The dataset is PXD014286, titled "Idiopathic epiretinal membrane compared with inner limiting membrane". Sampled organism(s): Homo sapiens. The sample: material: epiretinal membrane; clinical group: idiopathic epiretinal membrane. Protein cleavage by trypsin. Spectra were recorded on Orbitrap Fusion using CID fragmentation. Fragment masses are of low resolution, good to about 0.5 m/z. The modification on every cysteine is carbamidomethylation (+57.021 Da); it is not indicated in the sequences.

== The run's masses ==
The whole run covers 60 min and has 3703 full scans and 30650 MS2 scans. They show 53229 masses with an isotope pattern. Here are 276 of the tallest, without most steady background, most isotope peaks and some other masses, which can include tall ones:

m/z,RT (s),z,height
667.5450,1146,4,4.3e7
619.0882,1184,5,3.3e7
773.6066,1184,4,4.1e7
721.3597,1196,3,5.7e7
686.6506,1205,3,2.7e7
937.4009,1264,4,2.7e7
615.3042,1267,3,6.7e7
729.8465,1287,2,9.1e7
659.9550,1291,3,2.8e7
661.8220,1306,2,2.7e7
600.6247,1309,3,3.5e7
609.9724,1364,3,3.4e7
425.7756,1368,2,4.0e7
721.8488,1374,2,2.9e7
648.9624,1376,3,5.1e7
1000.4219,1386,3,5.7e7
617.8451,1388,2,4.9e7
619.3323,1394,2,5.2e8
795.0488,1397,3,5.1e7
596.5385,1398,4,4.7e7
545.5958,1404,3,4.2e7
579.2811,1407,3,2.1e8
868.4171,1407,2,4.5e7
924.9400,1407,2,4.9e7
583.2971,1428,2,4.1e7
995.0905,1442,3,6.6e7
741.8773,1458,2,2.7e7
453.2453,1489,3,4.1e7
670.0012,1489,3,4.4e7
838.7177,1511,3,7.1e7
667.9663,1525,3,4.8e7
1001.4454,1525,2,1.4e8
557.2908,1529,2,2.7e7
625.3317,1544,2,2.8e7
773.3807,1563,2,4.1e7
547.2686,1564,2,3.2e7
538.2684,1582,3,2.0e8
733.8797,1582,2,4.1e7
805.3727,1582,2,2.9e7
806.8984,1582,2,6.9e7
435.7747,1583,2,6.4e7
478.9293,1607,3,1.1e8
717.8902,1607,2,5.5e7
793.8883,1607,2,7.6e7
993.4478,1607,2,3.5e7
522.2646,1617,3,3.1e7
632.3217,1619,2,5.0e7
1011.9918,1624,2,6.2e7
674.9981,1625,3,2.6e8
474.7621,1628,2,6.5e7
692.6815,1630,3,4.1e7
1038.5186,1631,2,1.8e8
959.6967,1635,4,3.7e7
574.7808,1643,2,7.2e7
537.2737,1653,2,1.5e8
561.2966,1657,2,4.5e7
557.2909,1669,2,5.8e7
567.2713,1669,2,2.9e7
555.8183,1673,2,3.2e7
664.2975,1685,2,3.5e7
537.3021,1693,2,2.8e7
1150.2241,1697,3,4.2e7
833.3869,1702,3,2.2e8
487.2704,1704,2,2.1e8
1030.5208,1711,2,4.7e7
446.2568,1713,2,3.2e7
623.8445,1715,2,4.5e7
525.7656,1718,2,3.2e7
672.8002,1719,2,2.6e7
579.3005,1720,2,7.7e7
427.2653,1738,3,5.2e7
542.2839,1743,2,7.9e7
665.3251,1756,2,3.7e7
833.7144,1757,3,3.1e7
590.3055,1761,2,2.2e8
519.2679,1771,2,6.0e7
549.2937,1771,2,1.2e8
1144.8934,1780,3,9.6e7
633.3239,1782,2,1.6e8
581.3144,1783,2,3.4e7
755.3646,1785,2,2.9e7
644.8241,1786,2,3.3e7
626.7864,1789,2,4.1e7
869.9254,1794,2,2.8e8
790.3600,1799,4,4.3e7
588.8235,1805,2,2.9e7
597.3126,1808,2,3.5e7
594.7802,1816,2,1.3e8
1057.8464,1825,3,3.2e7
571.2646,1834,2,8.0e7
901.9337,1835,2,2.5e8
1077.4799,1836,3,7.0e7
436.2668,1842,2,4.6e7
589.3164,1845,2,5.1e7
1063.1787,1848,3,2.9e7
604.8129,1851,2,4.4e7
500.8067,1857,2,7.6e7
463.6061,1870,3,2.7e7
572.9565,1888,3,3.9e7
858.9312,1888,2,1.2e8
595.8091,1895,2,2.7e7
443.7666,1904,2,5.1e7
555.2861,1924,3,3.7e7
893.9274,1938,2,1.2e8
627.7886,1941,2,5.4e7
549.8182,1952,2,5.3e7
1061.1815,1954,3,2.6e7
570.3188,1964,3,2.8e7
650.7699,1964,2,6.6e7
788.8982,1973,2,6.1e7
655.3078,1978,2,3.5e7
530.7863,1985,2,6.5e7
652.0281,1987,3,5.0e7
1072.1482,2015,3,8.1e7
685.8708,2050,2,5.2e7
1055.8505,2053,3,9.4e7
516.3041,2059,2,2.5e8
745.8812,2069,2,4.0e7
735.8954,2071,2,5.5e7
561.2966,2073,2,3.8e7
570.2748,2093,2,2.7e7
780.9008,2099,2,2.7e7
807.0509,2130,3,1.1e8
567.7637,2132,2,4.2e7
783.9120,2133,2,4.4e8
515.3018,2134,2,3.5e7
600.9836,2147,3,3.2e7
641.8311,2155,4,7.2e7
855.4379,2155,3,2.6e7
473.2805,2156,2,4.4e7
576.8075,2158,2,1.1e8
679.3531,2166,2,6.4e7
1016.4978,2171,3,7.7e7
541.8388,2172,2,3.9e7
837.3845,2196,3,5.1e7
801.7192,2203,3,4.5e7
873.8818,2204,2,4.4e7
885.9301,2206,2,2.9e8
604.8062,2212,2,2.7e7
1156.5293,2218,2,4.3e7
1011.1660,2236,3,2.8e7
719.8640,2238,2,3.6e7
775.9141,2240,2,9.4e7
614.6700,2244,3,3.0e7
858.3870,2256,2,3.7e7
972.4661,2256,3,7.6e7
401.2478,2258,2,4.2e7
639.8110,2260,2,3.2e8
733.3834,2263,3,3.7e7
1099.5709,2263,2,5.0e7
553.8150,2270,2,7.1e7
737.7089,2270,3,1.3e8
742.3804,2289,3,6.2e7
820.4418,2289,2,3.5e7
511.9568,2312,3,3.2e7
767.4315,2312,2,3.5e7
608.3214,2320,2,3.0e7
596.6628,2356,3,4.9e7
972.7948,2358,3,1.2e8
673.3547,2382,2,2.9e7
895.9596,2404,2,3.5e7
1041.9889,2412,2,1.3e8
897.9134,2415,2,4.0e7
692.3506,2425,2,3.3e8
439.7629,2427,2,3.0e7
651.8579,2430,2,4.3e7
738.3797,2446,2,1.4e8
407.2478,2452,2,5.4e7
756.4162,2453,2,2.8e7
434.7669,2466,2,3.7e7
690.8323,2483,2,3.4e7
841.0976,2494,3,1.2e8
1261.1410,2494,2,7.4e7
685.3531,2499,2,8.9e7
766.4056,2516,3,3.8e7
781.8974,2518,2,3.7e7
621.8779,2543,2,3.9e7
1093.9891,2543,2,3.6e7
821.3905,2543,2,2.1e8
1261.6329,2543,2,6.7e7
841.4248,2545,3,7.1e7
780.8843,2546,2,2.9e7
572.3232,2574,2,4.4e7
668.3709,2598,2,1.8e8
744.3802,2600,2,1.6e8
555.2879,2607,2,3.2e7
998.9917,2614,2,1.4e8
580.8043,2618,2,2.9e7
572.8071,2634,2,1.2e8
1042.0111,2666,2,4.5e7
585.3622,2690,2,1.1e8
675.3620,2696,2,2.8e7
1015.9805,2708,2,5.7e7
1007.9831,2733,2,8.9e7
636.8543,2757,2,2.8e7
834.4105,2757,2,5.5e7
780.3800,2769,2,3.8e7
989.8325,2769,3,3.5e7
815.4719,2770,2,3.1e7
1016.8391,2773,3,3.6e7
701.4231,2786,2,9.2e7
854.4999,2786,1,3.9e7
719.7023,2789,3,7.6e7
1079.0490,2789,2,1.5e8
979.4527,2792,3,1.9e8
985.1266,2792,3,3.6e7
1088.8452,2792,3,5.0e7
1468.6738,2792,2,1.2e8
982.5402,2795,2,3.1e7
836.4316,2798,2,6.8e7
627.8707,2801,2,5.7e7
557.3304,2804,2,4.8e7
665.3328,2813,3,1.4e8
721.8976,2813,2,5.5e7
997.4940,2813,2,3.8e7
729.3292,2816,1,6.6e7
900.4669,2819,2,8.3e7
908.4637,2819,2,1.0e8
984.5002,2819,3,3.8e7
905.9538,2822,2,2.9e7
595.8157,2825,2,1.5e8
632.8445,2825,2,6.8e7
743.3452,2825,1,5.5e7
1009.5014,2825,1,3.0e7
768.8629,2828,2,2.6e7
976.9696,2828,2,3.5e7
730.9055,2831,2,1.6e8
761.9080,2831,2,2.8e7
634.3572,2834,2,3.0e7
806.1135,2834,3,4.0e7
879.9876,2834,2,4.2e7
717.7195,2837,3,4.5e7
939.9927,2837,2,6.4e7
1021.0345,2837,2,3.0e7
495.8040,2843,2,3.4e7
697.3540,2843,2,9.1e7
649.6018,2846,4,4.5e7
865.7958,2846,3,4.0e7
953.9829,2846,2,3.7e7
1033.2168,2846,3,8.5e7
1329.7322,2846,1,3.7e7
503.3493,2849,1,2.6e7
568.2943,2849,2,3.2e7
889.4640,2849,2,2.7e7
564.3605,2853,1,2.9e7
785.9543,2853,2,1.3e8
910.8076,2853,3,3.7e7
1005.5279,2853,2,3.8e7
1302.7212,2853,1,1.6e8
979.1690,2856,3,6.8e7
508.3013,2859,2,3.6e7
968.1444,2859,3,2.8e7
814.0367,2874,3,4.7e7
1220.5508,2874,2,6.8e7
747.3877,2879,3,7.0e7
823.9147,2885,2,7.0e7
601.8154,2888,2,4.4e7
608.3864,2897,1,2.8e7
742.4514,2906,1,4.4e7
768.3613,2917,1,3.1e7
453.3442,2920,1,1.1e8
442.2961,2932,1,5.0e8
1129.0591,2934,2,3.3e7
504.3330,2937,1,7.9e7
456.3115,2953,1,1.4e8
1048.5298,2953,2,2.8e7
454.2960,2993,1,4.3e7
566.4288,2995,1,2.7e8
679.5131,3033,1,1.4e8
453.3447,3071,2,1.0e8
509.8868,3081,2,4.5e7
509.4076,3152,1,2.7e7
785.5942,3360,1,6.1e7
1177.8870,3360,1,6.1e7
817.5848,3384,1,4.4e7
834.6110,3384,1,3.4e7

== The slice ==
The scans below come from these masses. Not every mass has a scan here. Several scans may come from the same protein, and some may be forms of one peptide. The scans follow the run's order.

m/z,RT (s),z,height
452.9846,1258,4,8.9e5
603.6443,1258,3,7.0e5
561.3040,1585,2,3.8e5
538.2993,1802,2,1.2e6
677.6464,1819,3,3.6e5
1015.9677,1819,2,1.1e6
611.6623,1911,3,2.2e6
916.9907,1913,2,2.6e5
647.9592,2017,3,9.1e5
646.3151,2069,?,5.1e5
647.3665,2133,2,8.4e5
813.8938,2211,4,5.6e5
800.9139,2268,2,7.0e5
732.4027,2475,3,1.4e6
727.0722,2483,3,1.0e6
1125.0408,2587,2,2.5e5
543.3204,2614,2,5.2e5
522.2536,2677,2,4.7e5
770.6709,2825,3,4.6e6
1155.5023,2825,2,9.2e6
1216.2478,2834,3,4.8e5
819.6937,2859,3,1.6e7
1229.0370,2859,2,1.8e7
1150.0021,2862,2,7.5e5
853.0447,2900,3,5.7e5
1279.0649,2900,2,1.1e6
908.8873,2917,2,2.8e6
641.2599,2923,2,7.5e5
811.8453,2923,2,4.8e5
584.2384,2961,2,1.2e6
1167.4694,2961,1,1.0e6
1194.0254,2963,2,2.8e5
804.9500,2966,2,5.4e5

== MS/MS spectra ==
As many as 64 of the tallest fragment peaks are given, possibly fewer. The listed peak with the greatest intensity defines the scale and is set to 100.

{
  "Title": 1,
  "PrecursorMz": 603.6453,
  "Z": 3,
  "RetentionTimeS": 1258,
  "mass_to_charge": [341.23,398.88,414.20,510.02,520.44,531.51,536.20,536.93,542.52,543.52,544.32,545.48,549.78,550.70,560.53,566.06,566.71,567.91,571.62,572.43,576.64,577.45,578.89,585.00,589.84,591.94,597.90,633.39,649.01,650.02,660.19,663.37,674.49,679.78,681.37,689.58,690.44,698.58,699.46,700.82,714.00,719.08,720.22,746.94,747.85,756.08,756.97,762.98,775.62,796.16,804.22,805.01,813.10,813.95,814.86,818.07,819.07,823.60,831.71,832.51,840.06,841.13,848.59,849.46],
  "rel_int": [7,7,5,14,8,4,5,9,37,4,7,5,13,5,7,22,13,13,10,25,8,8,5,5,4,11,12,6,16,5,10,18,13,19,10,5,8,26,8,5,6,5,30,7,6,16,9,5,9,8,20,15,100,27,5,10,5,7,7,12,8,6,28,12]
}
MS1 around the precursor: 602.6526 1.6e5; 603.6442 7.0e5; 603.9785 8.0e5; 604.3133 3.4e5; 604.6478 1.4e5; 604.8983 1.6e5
Assignments:
544.32  y5
681.37  y6
520.44  y9²⁺
649.01  y11²⁺
698.58  y12²⁺
756.08  y13²⁺
813.10  y14²⁺
542.52  y14³⁺
848.59  y15²⁺
633.39  b11²⁺
775.62  b14²⁺
663.37  y6-H2O
597.90  precursor-H2O³⁺
Putative IDs:
* LANDVKENEDHLNGLK, probability 99%
Protein: Laminin subunit alpha-2 (LAMA2, P24043)

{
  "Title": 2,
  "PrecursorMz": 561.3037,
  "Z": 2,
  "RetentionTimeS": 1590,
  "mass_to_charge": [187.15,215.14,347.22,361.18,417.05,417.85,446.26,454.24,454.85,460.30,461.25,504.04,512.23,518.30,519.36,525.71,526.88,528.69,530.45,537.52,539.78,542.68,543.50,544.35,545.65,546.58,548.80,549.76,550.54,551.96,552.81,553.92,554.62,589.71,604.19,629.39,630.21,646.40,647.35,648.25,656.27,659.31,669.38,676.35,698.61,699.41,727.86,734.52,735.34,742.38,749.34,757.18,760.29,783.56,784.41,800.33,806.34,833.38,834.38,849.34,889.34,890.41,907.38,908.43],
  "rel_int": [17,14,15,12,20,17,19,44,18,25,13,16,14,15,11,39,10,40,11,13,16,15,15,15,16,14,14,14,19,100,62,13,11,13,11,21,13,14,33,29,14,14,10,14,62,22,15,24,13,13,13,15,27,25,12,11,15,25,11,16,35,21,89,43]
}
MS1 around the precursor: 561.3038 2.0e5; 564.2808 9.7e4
Assignments:
347.22  y3
446.26  y4
646.40  y6
806.34  y7
907.38  y8
454.24  y8²⁺
215.14  b2
676.35  b6
187.15  a2
551.96  precursor-H2O²⁺
908.43  y8 isotope
Putative IDs:
* TITCSLVTAR, probability 99%
Protein: Prosaposin receptor GPR37 (GPR37, O15354)

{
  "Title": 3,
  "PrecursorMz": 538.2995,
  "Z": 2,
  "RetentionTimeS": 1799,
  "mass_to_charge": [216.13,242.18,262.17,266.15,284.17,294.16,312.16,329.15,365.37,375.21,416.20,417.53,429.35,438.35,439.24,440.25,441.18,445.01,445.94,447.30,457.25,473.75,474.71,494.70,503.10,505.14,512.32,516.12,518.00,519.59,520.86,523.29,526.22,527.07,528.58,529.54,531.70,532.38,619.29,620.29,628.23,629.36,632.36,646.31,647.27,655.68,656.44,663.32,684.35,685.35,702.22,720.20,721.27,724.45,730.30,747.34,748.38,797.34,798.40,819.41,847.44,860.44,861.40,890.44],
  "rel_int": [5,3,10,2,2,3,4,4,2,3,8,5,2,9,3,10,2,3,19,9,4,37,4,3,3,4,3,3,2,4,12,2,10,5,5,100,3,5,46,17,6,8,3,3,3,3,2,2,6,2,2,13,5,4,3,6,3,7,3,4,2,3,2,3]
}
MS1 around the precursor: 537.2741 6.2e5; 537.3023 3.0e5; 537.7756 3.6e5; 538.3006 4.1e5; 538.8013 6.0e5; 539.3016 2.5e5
Assignments:
262.17  y2
375.21  y3
619.29  y5
747.34  y6
860.44  y7
216.13  b2
329.15  b3
457.25  b4
312.16  b3-NH3
440.25  b4-NH3
684.35  b6-NH3
797.34  b7-NH3
526.22  a5
529.54  precursor-H2O²⁺
441.18  b4-NH3 isotope
620.29  y5 isotope
685.35  b6-NH3 isotope
748.38  y6 isotope
798.40  b7-NH3 isotope
861.40  y7 isotope
Putative IDs:
* QSIQPFISR, probability 99%
Protein: Collagen alpha-5(IV) chain (COL4A5, P29400)

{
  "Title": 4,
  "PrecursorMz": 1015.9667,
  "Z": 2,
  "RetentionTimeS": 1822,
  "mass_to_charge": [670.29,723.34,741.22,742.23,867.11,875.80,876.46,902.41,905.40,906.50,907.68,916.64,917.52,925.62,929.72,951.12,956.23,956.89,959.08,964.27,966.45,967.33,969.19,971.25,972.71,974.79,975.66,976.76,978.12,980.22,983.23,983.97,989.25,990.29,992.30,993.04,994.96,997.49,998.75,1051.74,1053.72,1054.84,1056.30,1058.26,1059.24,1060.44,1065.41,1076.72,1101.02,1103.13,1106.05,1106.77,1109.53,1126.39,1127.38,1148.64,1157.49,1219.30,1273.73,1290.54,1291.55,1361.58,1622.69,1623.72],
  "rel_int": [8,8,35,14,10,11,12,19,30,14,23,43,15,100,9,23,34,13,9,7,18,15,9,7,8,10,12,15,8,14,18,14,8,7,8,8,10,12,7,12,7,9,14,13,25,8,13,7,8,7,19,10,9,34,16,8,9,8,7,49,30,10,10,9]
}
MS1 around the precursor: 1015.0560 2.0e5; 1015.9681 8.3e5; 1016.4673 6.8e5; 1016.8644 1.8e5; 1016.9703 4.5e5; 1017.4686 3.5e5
Assignments:
905.40  y8
1065.41  y9
1290.54  y11
1361.58  y12
670.29  b6
741.22  b7
966.45  b9
1126.39  b10
1622.69  b15
925.62  b17²⁺
723.34  b7-H2O
742.23  b7 isotope
906.50  y8 isotope
1127.38  b10 isotope
1291.55  y11 isotope
1623.72  b15 isotope
Putative IDs:
* HSQTTDAPQCPQGTLQVY, probability 90%
Protein: Collagen alpha-5(IV) chain (COL4A5, P29400)

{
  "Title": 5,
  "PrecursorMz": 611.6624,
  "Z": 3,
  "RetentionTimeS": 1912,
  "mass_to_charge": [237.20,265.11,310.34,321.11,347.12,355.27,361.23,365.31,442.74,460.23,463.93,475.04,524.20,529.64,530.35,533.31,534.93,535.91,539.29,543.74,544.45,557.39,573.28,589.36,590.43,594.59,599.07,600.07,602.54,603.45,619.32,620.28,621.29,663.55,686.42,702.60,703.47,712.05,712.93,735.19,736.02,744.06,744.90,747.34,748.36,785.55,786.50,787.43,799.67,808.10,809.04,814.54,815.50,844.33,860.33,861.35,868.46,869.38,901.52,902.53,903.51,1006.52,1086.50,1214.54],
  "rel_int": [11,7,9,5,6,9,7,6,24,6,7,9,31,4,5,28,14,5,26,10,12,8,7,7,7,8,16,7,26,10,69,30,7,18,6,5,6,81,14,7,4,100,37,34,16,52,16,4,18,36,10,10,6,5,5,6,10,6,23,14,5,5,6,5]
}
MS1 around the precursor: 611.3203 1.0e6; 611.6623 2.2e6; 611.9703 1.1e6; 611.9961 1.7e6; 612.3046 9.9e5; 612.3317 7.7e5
Against scan 3, this peptide measures about 757.38 Da heavier. The peaks in common include scan 3's y5, y6 and y7. Shifted by that mass: scan 3's b3 to 1086.50 (b10 here), b4 to 1214.54 (b11 here).
Assignments:
619.32  y5
310.34  y5²⁺
747.34  y6
860.33  y7
744.06  y13²⁺
808.10  y14²⁺
539.29  y14³⁺
347.12  b3
460.23  b4
573.28  b5
1086.50  b10
543.74  b10²⁺
1214.54  b11
868.46  b8-H2O
534.93  b10-H2O²⁺
599.07  b11-H2O²⁺
620.28  y5 isotope
748.36  y6 isotope
869.38  b8-H2O isotope
Putative IDs:
* SMQP(+15.99)LKGQSIQPFISR, probability 98%
Protein: Collagen alpha-5(IV) chain (COL4A5, P29400)

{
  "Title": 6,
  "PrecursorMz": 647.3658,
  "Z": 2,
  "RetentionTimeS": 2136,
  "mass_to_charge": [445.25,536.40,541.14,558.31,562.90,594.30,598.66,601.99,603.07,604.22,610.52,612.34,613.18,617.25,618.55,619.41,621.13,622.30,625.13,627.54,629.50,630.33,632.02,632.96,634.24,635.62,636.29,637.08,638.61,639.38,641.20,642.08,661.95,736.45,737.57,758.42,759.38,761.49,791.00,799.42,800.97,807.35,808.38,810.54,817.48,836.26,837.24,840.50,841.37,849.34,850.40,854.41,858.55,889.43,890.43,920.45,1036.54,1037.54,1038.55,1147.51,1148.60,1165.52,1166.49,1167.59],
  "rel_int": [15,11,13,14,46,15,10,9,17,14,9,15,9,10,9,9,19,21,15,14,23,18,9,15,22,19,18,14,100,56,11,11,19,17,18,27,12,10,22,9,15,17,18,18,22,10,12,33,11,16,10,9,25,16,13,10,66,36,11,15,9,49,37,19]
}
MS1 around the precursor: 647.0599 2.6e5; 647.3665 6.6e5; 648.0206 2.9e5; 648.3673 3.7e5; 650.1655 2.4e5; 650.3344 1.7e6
Assignments:
445.25  y4
558.31  y5
758.42  y7
889.43  y8
1036.54  y9
1165.52  y10
536.40  b4
736.45  b6
849.34  b7
920.45  b8
1147.51  b10
638.61  precursor-H2O²⁺
759.38  y7 isotope
850.40  b7 isotope
1037.54  y9 isotope
1148.60  b10 isotope
1166.49  y10 isotope
Putative IDs:
* KEFMTVLANLK, probability 99%
Protein: Laminin subunit alpha-2 (LAMA2, P24043)

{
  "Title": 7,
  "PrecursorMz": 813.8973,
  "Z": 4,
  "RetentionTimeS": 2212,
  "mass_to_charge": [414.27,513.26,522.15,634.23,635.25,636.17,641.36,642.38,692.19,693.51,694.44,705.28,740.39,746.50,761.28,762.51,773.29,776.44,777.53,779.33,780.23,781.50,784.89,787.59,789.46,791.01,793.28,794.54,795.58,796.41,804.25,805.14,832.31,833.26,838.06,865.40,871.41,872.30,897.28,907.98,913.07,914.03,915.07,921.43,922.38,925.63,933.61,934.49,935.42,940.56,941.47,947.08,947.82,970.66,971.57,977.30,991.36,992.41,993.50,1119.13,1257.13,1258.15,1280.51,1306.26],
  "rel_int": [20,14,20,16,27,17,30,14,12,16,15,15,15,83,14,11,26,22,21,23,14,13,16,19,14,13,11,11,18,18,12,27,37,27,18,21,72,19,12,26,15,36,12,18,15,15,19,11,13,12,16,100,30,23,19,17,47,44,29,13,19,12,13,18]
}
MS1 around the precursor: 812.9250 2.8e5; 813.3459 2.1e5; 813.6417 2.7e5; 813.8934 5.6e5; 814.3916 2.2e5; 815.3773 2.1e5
Assignments:
414.27  y4
513.26  y5
641.36  y6
740.39  y7
933.61  y17²⁺
1306.26  b22²⁺
871.41  b22³⁺
914.03  b23³⁺
947.08  b24³⁺
642.38  y6 isotope
Putative IDs:
* NSFWIHQVTCLGTEPHMANCQVQVAPAR picked at isotope +1, probability 20%
* N(+0.98)SFWIHQVTCLGTEPHMANCQVQVAPAR, probability 15%
Protein: Lysyl oxidase homolog 4 (LOXL4, Q96JB6), if the peptide is right

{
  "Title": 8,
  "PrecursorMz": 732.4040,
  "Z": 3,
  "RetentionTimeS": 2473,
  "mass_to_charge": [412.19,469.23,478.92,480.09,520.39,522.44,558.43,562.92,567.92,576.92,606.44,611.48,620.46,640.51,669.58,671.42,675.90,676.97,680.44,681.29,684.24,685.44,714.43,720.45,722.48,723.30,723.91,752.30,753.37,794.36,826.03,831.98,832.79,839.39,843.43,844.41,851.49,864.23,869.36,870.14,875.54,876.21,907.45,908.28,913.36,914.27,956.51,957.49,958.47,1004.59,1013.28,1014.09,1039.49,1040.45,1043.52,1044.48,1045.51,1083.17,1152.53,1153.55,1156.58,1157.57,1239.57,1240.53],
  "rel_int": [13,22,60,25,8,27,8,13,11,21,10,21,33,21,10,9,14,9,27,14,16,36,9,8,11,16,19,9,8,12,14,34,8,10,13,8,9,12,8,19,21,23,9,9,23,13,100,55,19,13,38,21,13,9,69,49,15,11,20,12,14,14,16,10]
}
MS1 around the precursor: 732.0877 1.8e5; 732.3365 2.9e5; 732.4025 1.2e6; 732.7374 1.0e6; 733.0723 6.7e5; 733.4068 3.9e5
Assignments:
558.43  y5
671.42  y6
843.43  y8
956.51  y9
478.92  y9²⁺
1043.52  y10
522.44  y10²⁺
1156.58  y11
722.48  y14²⁺
864.23  y17²⁺
1013.28  y20²⁺
675.90  y20³⁺
469.23  b5
752.30  b8
839.39  b9
1039.49  b11
520.39  b11²⁺
1152.53  b12
576.92  b12²⁺
1239.57  b13
620.46  b13²⁺
844.41  y8 isotope
957.49  y9 isotope
1040.45  b11 isotope
1044.48  y10 isotope
1153.55  b12 isotope
1240.53  b13 isotope
Putative IDs:
* GP(+15.99)P(+15.99)GKP(+15.99)GLSSLLSP(+15.99)GDINLLAK, probability 75%
Protein: Collagen alpha-1(XXII) chain (COL22A1, Q8NFW1), if the peptide is right

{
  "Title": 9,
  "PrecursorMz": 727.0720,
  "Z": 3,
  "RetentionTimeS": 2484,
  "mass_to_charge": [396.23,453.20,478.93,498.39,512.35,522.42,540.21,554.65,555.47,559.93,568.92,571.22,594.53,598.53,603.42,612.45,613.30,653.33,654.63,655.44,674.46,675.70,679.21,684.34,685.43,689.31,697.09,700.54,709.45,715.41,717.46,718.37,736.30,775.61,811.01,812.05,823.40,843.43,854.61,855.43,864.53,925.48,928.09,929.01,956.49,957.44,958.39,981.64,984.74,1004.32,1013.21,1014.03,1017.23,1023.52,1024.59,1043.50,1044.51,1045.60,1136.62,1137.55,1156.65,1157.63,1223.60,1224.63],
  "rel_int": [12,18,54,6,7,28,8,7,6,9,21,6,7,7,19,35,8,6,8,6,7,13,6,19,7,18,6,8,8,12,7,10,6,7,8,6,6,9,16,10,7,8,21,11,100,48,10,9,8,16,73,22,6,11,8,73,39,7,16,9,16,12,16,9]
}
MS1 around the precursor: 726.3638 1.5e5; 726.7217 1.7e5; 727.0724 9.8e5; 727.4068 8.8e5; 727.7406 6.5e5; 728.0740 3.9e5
Assignments:
843.43  y8
956.49  y9
478.93  y9²⁺
1043.50  y10
522.42  y10²⁺
1156.65  y11
928.09  y18²⁺
1013.21  y20²⁺
675.70  y20³⁺
453.20  b5
736.30  b8
823.40  b9
1023.52  b11
512.35  b11²⁺
1136.62  b12
568.92  b12²⁺
1223.60  b13
612.45  b13²⁺
981.64  b20²⁺
1017.23  b21²⁺
540.21  y5-H2O
653.33  y6-H2O
718.37  b8-H2O
559.93  b12-H2O²⁺
603.42  b13-H2O²⁺
957.44  y9 isotope
1024.59  b11 isotope
1044.51  y10 isotope
1137.55  b12 isotope
1157.63  y11 isotope
1224.63  b13 isotope
Putative IDs:
* GPP(+15.99)GKP(+15.99)GLSSLLSP(+15.99)GDINLLAK, probability 70%
Protein: Collagen alpha-1(XXII) chain (COL22A1, Q8NFW1), if the peptide is right

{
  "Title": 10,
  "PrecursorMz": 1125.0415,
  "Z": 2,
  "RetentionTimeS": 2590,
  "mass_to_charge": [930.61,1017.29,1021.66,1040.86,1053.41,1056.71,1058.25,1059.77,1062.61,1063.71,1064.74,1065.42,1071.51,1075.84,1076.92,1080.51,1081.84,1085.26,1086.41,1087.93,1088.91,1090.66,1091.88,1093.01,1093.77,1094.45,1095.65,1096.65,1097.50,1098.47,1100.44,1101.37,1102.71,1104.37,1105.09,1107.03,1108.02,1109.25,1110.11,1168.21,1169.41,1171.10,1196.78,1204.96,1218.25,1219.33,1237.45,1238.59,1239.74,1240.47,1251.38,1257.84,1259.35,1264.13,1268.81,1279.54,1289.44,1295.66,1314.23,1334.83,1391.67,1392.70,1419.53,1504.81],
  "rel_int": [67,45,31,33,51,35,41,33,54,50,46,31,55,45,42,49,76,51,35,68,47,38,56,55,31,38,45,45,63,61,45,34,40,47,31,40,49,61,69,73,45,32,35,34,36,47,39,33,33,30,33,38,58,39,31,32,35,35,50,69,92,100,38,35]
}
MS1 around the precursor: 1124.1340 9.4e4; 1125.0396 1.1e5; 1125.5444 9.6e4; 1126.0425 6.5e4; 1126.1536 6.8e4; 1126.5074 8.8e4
Assignments:
1053.41  y9
1237.45  y11
1334.83  y12
1391.67  y13
1504.81  y14
1238.59  y11 isotope
1392.70  y13 isotope
Putative IDs:
* SNTSPEELGPLANQLTSDYGR, probability 40%
Protein: Talin-1 (TLN1, Q9Y490), if the peptide is right

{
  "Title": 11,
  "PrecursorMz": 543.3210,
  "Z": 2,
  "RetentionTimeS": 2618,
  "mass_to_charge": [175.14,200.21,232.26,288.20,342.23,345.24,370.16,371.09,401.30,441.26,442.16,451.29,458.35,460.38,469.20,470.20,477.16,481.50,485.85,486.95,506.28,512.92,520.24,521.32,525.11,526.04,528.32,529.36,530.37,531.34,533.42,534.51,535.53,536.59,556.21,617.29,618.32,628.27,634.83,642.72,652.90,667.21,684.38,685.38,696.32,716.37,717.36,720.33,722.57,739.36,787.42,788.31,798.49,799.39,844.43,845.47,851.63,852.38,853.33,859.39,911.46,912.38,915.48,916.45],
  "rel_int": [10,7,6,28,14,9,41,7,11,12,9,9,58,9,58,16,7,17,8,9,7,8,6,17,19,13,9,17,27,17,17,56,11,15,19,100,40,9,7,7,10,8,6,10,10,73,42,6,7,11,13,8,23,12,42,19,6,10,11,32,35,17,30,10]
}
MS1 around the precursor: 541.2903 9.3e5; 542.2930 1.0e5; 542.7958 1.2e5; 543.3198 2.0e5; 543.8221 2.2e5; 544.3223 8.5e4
Assignments:
175.14  y1
288.20  y2
401.30  y3
530.37  y4
617.29  y5
716.37  y6
787.42  y7
844.43  y8
915.48  y9
458.35  y9²⁺
370.16  b5
469.20  b6
556.21  b7
685.38  b8
798.49  b9
911.46  b10
451.29  b6-H2O
667.21  b8-H2O
441.26  a6
534.51  precursor-H2O²⁺
371.09  b5 isotope
470.20  b6 isotope
618.32  y5 isotope
717.36  y6 isotope
788.31  y7 isotope
799.39  b9 isotope
845.47  y8 isotope
912.38  b10 isotope
916.45  y9 isotope
Putative IDs:
* GLAGAVSELLR, probability 99%
Protein: Talin-1 (TLN1, Q9Y490)

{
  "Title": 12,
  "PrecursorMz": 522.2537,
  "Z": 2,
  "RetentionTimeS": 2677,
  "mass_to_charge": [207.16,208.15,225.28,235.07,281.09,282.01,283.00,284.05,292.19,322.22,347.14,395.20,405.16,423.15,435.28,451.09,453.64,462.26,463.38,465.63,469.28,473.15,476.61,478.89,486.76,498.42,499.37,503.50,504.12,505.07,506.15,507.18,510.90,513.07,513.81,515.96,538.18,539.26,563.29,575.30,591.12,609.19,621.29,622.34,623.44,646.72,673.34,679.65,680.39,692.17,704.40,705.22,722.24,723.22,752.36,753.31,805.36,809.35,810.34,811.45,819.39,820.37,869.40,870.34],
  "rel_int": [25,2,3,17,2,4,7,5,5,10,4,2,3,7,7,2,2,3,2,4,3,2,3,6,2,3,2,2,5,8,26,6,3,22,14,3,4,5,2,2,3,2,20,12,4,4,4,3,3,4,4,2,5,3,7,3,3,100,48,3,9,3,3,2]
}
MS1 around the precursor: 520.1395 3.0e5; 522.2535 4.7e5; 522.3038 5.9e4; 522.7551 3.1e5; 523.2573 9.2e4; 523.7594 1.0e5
Assignments:
322.22  y2
435.28  y3
506.15  y4
621.29  y5
752.36  y6
809.35  y7
235.07  b2
292.19  b3
423.15  b4
538.18  b5
609.19  b6
722.24  b7
869.40  b8
591.12  b6-H2O
207.16  a2
395.20  a4
513.07  precursor-H2O²⁺
507.18  y4 isotope
723.22  b7 isotope
753.31  y6 isotope
810.34  y7 isotope
870.34  b8 isotope
Putative IDs:
* SFGMDAIFR, probability 99%
Protein: Laminin subunit alpha-2 (LAMA2, P24043)

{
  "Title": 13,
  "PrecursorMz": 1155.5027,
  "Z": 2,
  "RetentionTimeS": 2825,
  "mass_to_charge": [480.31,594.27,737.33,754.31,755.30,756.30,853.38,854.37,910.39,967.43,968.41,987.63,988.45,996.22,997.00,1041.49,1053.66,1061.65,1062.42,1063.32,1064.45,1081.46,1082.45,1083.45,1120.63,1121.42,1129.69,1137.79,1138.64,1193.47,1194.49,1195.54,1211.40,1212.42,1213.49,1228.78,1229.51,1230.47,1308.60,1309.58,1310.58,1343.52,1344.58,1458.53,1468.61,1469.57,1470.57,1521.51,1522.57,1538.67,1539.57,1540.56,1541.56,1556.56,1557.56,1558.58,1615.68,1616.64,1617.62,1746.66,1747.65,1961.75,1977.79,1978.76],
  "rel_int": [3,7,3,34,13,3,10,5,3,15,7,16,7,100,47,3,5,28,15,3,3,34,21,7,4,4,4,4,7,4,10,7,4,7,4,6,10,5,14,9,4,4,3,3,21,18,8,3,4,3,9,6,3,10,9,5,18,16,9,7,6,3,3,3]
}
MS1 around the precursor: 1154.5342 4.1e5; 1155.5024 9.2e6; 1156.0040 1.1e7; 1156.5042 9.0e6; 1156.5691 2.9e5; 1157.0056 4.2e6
Assignments:
480.31  y4
594.27  y5
754.31  y6
853.38  y7
967.43  y8
1081.46  y9
1194.49  y10
1308.60  y11
1468.61  y12
1615.68  y13
1746.66  y14
996.22  y16²⁺
1061.65  y17²⁺
1229.51  b10
1343.52  b11
1556.56  b13
1977.79  b16
737.33  y6-NH3
1211.40  b10-H2O
1212.42  b10-NH3
1538.67  b13-H2O
1539.57  b13-NH3
755.30  y6 isotope
854.37  y7 isotope
968.41  y8 isotope
1082.45  y9 isotope
1195.54  y10 isotope
1213.49  b10-NH3 isotope
1230.47  b10 isotope
1309.58  y11 isotope
1344.58  b11 isotope
1469.57  y12 isotope
1540.56  b13-NH3 isotope
1557.56  b13 isotope
1616.64  y13 isotope
1747.65  y14 isotope
1978.76  b16 isotope
Putative IDs:
* STMPFMFCNINNVCNFASR, probability 99%
Protein: Collagen alpha-5(IV) chain (COL4A5, P29400)

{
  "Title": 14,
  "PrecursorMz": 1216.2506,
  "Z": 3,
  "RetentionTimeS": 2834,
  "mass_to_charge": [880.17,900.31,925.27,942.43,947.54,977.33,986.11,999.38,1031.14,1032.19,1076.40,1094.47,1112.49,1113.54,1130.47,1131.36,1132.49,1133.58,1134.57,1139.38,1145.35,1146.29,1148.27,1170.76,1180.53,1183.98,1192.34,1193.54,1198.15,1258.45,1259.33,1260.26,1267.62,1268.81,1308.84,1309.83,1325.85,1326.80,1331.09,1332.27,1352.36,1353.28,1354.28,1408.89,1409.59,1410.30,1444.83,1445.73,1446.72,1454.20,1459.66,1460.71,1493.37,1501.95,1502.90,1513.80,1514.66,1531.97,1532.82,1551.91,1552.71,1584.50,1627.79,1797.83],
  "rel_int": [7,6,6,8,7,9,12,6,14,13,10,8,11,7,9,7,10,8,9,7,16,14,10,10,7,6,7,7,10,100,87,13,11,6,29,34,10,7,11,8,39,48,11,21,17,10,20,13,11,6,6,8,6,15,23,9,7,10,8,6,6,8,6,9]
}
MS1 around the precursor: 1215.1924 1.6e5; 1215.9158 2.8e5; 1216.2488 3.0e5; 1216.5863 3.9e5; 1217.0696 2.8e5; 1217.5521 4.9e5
Assignments:
947.54  y8
1132.49  y10
1031.14  y18²⁺
1145.35  y20²⁺
1258.45  y22²⁺
1308.84  y23²⁺
1352.36  y24²⁺
1408.89  y25²⁺
1501.95  y26²⁺
1139.38  y29³⁺
942.43  b7
1130.47  b9
1584.50  b13
1513.80  b26²⁺
925.27  b7-NH3
1112.49  b9-H2O
1183.98  b20-H2O²⁺
1131.36  b9 isotope
1133.58  y10 isotope
Putative IDs:
* NDYSYWLSTPEPMPMSM(+15.99)QPLKGQSIQPFISR picked at isotope +2, probability 35%
* NDYSYWLSTPEPMPM(+15.99)SMQPLKGQSIQPFISR picked at isotope +2, probability 30%
* NDYSYWLSTPEPMP(+15.99)MSMQPLKGQSIQPFISR picked at isotope +2, probability 15%
* NDYSYWLSTPEPMPMSMQP(+15.99)LKGQSIQPFISR picked at isotope +2, probability 10%
Protein: Collagen alpha-5(IV) chain (COL4A5, P29400)

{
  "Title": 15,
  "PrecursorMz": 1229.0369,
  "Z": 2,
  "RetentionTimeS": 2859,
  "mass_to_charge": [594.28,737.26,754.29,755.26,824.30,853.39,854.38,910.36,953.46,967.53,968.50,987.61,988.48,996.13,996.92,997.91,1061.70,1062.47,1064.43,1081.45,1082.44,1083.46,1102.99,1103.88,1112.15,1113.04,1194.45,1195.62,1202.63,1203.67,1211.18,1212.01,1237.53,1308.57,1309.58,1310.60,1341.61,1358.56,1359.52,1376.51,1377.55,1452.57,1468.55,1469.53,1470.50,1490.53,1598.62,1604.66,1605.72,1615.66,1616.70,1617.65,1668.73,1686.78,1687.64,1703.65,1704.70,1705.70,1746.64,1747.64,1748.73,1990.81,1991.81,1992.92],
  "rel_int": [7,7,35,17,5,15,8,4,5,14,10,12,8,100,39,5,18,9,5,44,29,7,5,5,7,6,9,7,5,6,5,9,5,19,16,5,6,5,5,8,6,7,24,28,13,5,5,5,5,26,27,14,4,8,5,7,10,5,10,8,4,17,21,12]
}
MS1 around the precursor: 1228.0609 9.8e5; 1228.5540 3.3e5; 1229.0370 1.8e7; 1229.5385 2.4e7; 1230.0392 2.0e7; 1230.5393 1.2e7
Against scan 13, this peptide measures about 147.07 Da heavier. Shared peaks include scan 13's y9, y10, y11, y12, y13, y14, y16²⁺ and y17²⁺. Shifted by that mass: scan 13's b10 to 1376.51 (b11 here), b11 to 1490.53 (b12 here), b13 to 1703.65 (b14 here).
Assignments:
594.28  y5
754.29  y6
853.39  y7
967.53  y8
1081.45  y9
1194.45  y10
1308.57  y11
1468.55  y12
1615.66  y13
1746.64  y14
1990.81  y16
996.13  y16²⁺
1061.70  y17²⁺
1112.15  y18²⁺
1376.51  b11
1490.53  b12
1604.66  b13
1703.65  b14
737.26  y6-NH3
1064.43  y9-NH3
1598.62  y13-NH3
1102.99  y18-H2O²⁺
824.30  b7-H2O
1358.56  b11-H2O
1686.78  b14-NH3
755.26  y6 isotope
854.38  y7 isotope
968.50  y8 isotope
1082.44  y9 isotope
1195.62  y10 isotope
1309.58  y11 isotope
1377.55  b11 isotope
1469.53  y12 isotope
1605.72  b13 isotope
1616.70  y13 isotope
1687.64  b14-NH3 isotope
1747.64  y14 isotope
1991.81  y16 isotope
Putative IDs:
* FSTMPFMFCNINNVCNFASR, probability 99%
Protein: Collagen alpha-5(IV) chain (COL4A5, P29400)

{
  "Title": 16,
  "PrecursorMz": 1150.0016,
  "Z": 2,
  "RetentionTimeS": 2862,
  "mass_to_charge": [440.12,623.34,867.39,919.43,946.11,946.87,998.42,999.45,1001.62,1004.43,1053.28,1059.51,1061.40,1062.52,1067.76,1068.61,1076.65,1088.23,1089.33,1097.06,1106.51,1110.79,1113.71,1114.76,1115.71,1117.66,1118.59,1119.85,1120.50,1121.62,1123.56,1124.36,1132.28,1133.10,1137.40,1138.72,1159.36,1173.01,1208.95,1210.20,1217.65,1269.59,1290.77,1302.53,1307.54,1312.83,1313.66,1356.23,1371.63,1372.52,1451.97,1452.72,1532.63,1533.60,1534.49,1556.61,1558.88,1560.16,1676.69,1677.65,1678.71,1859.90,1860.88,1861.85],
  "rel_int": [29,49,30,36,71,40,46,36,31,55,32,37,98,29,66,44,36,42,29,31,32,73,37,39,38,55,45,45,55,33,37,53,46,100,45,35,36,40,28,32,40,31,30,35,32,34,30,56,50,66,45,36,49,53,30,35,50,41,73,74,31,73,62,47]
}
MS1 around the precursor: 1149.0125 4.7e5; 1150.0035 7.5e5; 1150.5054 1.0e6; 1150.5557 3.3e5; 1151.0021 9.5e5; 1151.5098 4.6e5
Assignments:
440.12  y3
1676.69  y13
623.34  b5
867.39  b7
998.42  b8
1532.63  b12
1859.90  b15
999.45  b8 isotope
1533.60  b12 isotope
1677.65  y13 isotope
1860.88  b15 isotope
Putative IDs:
* RFSTMPFMFCNINNVCNF, probability 75%
Protein: Collagen alpha-5(IV) chain (COL4A5, P29400), if the peptide is right

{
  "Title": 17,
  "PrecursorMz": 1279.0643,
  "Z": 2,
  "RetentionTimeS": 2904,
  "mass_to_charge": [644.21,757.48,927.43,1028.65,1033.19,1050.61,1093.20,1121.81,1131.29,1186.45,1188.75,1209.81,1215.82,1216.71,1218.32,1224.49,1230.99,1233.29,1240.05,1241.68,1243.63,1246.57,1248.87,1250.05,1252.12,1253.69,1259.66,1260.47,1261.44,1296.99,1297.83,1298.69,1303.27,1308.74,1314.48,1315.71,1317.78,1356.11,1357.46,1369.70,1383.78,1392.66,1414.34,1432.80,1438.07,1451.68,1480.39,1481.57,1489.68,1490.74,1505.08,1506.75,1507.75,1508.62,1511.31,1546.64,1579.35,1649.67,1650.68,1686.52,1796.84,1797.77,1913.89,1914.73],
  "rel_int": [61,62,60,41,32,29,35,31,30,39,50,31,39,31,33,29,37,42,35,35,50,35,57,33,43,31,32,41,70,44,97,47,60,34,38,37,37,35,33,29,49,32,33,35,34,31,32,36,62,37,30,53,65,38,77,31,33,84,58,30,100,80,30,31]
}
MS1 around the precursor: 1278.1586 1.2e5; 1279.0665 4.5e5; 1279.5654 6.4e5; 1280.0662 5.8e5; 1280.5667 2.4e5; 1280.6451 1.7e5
Assignments:
757.48  y7
927.43  y9
1028.65  y10
1188.75  y11
1317.78  y12
1432.80  y13
1489.68  y14
1649.67  y15
1796.84  y16
1093.20  y19²⁺
1369.70  b11
1913.89  b16
1050.61  b8-H2O
644.21  y6 or b5-H2O
1490.74  y14 isotope
1650.68  y15 isotope
1797.77  y16 isotope
1914.73  b16 isotope
Putative IDs:
* EGWECVFCGDECTGLLLGDLAR, probability 99%
Protein: Laminin subunit alpha-2 (LAMA2, P24043)

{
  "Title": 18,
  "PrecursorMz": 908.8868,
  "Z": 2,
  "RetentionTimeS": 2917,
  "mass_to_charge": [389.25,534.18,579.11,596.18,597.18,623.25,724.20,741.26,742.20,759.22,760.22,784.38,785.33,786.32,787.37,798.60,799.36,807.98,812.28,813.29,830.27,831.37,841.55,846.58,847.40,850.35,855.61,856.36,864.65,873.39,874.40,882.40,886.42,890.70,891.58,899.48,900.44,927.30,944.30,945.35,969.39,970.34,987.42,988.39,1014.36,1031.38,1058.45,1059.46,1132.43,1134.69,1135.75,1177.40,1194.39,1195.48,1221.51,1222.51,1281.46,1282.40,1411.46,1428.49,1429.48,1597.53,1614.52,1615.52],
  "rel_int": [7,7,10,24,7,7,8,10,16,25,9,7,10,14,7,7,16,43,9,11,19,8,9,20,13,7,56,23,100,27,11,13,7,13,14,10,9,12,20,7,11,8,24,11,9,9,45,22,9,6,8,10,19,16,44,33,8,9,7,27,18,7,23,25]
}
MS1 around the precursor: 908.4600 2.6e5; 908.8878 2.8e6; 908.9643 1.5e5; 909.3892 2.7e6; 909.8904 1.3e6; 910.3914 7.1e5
Assignments:
389.25  y3
623.25  y5
786.32  y6
873.39  y7
987.42  y8
1058.45  y9
1221.51  y10
596.18  b5
759.22  b6
830.27  b7
944.30  b8
1031.38  b9
1194.39  b10
1281.46  b11
1428.49  b12
1614.52  b13
969.39  y8-H2O
579.11  b5-NH3
741.26  b6-H2O
742.20  b6-NH3
812.28  b7-H2O
813.29  b7-NH3
927.30  b8-NH3
1014.36  b9-NH3
1177.40  b10-NH3
1411.46  b12-NH3
1597.53  b13-NH3
597.18  b5 isotope
760.22  b6 isotope
787.37  y6 isotope
831.37  b7 isotope
874.40  y7 isotope
945.35  b8 isotope
988.39  y8 isotope
1059.46  y9 isotope
1195.48  b10 isotope
1222.51  y10 isotope
1429.48  b12 isotope
1615.52  b13 isotope
Putative IDs:
* GTCNYYANSYSFWLA, probability 99%
Protein: Collagen alpha-5(IV) chain (COL4A5, P29400)

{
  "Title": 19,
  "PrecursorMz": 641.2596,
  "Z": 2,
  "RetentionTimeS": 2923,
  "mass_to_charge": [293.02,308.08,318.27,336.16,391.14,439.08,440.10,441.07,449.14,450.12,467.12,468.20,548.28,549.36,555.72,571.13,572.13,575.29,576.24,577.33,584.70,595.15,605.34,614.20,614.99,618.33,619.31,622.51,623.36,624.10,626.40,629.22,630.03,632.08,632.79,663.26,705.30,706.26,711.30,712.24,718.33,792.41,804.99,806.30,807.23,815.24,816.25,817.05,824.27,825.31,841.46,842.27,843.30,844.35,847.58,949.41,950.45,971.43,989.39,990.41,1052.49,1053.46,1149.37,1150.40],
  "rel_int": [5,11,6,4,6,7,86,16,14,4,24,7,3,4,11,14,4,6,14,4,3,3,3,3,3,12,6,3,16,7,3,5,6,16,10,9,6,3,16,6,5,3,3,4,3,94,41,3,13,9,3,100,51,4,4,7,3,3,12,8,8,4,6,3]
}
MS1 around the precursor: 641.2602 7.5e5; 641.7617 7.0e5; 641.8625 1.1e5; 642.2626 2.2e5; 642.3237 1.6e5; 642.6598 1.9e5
Relative to scan 15, the neutral mass is about 1175.55 Da lighter. Moved by the same mass: scan 15's y12 to 293.02 (y2 here), y13 to 440.10 (y3 here), y14 to 571.13 (y4 here), y16 to 815.24 (y6 here).
Assignments:
293.02  y2
440.10  y3
571.13  y4
718.33  y5
815.24  y6
336.16  b3
467.12  b4
711.30  b6
842.27  b7
989.39  b8
1149.37  b9
449.14  b4-H2O
824.27  b7-H2O
971.43  b8-H2O
308.08  a3
439.08  a4
632.08  precursor-H2O²⁺
441.07  y3 isotope
468.20  b4 isotope
572.13  y4 isotope
712.24  b6 isotope
816.25  y6 isotope
843.30  b7 isotope
990.41  b8 isotope
1150.40  b9 isotope
Putative IDs:
* FSTMPFMFCN, probability 99%
Protein: Collagen alpha-5(IV) chain (COL4A5, P29400)

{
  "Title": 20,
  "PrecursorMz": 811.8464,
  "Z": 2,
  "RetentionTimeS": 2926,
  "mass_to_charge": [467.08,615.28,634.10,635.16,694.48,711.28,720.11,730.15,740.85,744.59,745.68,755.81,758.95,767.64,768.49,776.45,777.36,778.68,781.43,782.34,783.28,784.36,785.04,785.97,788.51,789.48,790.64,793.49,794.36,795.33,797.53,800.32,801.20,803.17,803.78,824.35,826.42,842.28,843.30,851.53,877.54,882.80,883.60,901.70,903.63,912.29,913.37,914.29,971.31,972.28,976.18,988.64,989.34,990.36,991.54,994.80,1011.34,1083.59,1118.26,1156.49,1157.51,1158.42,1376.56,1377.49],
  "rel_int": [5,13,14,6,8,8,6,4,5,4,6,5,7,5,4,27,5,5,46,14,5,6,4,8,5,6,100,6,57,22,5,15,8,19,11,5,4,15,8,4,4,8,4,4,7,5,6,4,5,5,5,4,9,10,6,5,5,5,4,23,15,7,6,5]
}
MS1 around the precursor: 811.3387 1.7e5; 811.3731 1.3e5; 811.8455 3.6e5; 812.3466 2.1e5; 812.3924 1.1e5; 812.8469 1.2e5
Compared with scan 19, this peptide measures about 341.17 Da heavier. The two peak together, so the shorter may have broken off the longer in the ion source. The peaks in common include that scan's b4, b6, b7 and b8. Shifted by that mass: that scan's y2 to 634.10 (y5 here), y3 to 781.43 (y6 here), y4 to 912.29 (y7 here), y6 to 1156.49 (y9 here).
Assignments:
634.10  y5
781.43  y6
912.29  y7
1156.49  y9
467.08  b4
711.28  b6
842.28  b7
989.34  b8
1376.56  b11
824.35  b7-H2O
971.31  b8-H2O
803.78  precursor-NH3²⁺
635.16  y5 isotope
782.34  y6 isotope
843.30  b7 isotope
1157.51  y9 isotope
1377.49  b11 isotope
Putative IDs:
* FSTMPFMFCNINN, probability 80%
Protein: Collagen alpha-5(IV) chain (COL4A5, P29400), if the peptide is right

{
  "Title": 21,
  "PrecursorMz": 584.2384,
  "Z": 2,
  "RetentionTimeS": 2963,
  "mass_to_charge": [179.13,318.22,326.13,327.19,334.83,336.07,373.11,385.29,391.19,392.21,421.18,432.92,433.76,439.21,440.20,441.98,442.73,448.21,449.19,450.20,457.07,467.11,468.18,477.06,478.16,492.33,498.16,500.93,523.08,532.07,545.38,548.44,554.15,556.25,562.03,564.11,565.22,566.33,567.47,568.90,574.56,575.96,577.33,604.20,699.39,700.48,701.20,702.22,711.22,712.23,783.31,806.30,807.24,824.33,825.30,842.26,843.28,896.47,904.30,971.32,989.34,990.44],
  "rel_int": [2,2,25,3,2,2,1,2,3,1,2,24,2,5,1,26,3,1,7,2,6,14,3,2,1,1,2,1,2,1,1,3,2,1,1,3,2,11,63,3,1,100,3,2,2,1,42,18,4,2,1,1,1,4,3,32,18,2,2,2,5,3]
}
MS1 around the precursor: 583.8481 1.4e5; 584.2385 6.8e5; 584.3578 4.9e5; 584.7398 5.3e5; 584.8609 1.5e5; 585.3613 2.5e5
Compared with scan 19, the neutral mass is about 114.04 Da lighter. Recurring here: scan 19's b3, b4, b6, b7 and b8. Moved by the same mass: that scan's y3 to 326.13 (y2 here), y4 to 457.07 (y3 here), y5 to 604.20 (y4 here), y6 to 701.20 (y5 here).
Assignments:
326.13  y2
457.07  y3
604.20  y4
701.20  y5
336.07  b3
467.11  b4
564.11  b5
711.22  b6
842.26  b7
989.34  b8
449.19  b4-H2O
824.33  b7-H2O
575.96  precursor-NH3²⁺
450.20  b4-H2O isotope
468.18  b4 isotope
702.22  y5 isotope
843.28  b7 isotope
990.44  b8 isotope
Putative IDs:
* FSTMPFMFC, probability 99%
Protein: Collagen alpha-5(IV) chain (COL4A5, P29400)

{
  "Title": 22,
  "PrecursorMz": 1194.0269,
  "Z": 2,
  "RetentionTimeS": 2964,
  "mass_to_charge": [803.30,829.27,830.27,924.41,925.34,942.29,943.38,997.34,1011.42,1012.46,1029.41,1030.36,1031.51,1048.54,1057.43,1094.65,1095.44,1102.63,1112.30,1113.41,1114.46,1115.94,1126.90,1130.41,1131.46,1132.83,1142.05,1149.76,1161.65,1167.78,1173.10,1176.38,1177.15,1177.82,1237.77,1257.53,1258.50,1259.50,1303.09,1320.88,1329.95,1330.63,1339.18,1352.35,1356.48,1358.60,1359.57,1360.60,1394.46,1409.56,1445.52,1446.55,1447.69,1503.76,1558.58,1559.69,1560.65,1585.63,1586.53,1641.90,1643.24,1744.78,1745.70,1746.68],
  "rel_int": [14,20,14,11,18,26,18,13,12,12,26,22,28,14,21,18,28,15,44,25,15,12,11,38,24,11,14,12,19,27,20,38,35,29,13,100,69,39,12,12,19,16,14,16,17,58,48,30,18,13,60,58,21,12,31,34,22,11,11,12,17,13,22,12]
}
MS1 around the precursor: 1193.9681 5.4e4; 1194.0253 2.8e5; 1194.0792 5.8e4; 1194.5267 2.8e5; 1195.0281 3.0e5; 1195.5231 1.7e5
Assignments:
803.30  y7
1031.51  y9
1257.53  y11
1358.60  y12
1445.52  y13
1558.58  y14
1744.78  y15
829.27  b6
942.29  b7
1029.41  b8
1130.41  b9
1356.48  b11
924.41  b7-H2O
925.34  b7-NH3
1011.42  b8-H2O
943.38  b7 isotope
1030.36  b8 isotope
1131.46  b9 isotope
1258.50  y11 isotope
1359.57  y12 isotope
1446.55  y13 isotope
1559.69  y14 isotope
Putative IDs:
* NDYSYWLSTPEPMPMSMQPL, probability 90%
Protein: Collagen alpha-5(IV) chain (COL4A5, P29400)

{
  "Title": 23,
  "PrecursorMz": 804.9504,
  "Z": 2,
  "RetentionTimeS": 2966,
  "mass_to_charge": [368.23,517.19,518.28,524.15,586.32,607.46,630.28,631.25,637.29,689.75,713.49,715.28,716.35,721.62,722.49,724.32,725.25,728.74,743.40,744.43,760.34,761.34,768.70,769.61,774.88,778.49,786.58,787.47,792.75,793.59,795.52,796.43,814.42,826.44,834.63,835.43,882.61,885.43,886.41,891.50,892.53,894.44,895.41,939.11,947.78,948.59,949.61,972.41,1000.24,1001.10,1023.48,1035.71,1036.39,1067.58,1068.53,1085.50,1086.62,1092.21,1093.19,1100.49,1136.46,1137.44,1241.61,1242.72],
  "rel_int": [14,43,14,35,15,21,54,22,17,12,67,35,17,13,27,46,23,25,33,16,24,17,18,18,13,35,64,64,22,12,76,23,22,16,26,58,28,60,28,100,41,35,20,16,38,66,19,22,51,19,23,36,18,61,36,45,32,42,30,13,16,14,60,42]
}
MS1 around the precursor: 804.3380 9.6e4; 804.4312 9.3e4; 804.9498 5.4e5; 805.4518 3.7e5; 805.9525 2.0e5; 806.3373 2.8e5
Assignments:
368.23  y3
524.15  y5
637.29  y6
724.32  y7
894.44  y9
1023.48  y10
1136.46  y11
586.32  b5
715.28  b6
814.42  b7
885.43  b8
972.41  b9
1085.50  b10
1241.61  b12
716.35  b6 isotope
725.25  y7 isotope
886.41  b8 isotope
895.41  y9 isotope
1086.62  b10 isotope
1137.44  y11 isotope
1242.72  b12 isotope
Putative IDs:
* IVPYIEVASLGVTTF, probability 99%
Protein: Prosaposin receptor GPR37 (GPR37, O15354)

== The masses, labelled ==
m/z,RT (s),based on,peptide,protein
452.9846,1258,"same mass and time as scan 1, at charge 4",LANDVKENEDHLNGLK,LAMA2
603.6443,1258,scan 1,LANDVKENEDHLNGLK,LAMA2
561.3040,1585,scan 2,TITCSLVTAR,GPR37
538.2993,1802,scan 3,QSIQPFISR,COL4A5
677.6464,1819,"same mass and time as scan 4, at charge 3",HSQTTDAPQCPQGTLQVY,COL4A5
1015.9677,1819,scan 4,HSQTTDAPQCPQGTLQVY,COL4A5
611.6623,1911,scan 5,SMQP(+15.99)LKGQSIQPFISR,COL4A5
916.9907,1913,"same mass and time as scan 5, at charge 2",SMQP(+15.99)LKGQSIQPFISR,COL4A5
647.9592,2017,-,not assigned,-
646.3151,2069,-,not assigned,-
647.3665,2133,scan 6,KEFMTVLANLK,LAMA2
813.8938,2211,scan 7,NSFWIHQVTCLGTEPHMANCQVQVAPAR picked at isotope +1 (only a guess),"LOXL4, if the peptide is right"
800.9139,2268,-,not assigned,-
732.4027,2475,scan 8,GP(+15.99)P(+15.99)GKP(+15.99)GLSSLLSP(+15.99)GDINLLAK (uncertain),"COL22A1, if the peptide is right"
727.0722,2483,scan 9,GPP(+15.99)GKP(+15.99)GLSSLLSP(+15.99)GDINLLAK (uncertain),"COL22A1, if the peptide is right"
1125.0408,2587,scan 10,SNTSPEELGPLANQLTSDYGR (only a guess),"TLN1, if the peptide is right"
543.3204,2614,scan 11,GLAGAVSELLR,TLN1
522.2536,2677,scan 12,SFGMDAIFR,LAMA2
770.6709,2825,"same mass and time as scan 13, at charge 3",STMPFMFCNINNVCNFASR,COL4A5
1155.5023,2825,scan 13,STMPFMFCNINNVCNFASR,COL4A5
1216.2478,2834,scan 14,NDYSYWLSTPEPMPMSM(+15.99)QPLKGQSIQPFISR picked at isotope +2 (site uncertain),COL4A5
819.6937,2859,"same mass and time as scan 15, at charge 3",FSTMPFMFCNINNVCNFASR,COL4A5
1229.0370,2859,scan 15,FSTMPFMFCNINNVCNFASR,COL4A5
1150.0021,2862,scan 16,RFSTMPFMFCNINNVCNF (uncertain),"COL4A5, if the peptide is right"
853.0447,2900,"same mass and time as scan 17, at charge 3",EGWECVFCGDECTGLLLGDLAR,LAMA2
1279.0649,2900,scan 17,EGWECVFCGDECTGLLLGDLAR,LAMA2
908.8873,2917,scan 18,GTCNYYANSYSFWLA,COL4A5
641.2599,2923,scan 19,FSTMPFMFCN,COL4A5
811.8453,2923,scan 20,FSTMPFMFCNINN (uncertain),"COL4A5, if the peptide is right"
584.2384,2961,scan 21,FSTMPFMFC,COL4A5
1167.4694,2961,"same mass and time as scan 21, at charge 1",FSTMPFMFC,COL4A5
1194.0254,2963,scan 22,NDYSYWLSTPEPMPMSMQPL,COL4A5
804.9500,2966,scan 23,IVPYIEVASLGVTTF,GPR37

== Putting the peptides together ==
- Scans 1, 6, 12 and 17: 4 peptides of Laminin subunit alpha-2 (LAMA2, P24043). These scans cover residues 672-682, 691-699, 1567-1588 and 1984-1999 of its 3122 residues.
- Scans 2 and 23: 2 peptides of Prosaposin receptor GPR37 (GPR37, O15354). These scans cover residues 336-350 and 458-467 of its 613 residues.
- Scans 3, 4, 5, 13, 14, 15, 18, 19, 21 and 22: 10 peptides of Collagen alpha-5(IV) chain (COL4A5, P29400). These scans cover residues 1467-1484, 1513-1563 and 1636-1650 of its 1685 residues. Scans 16 and 20 may belong here too.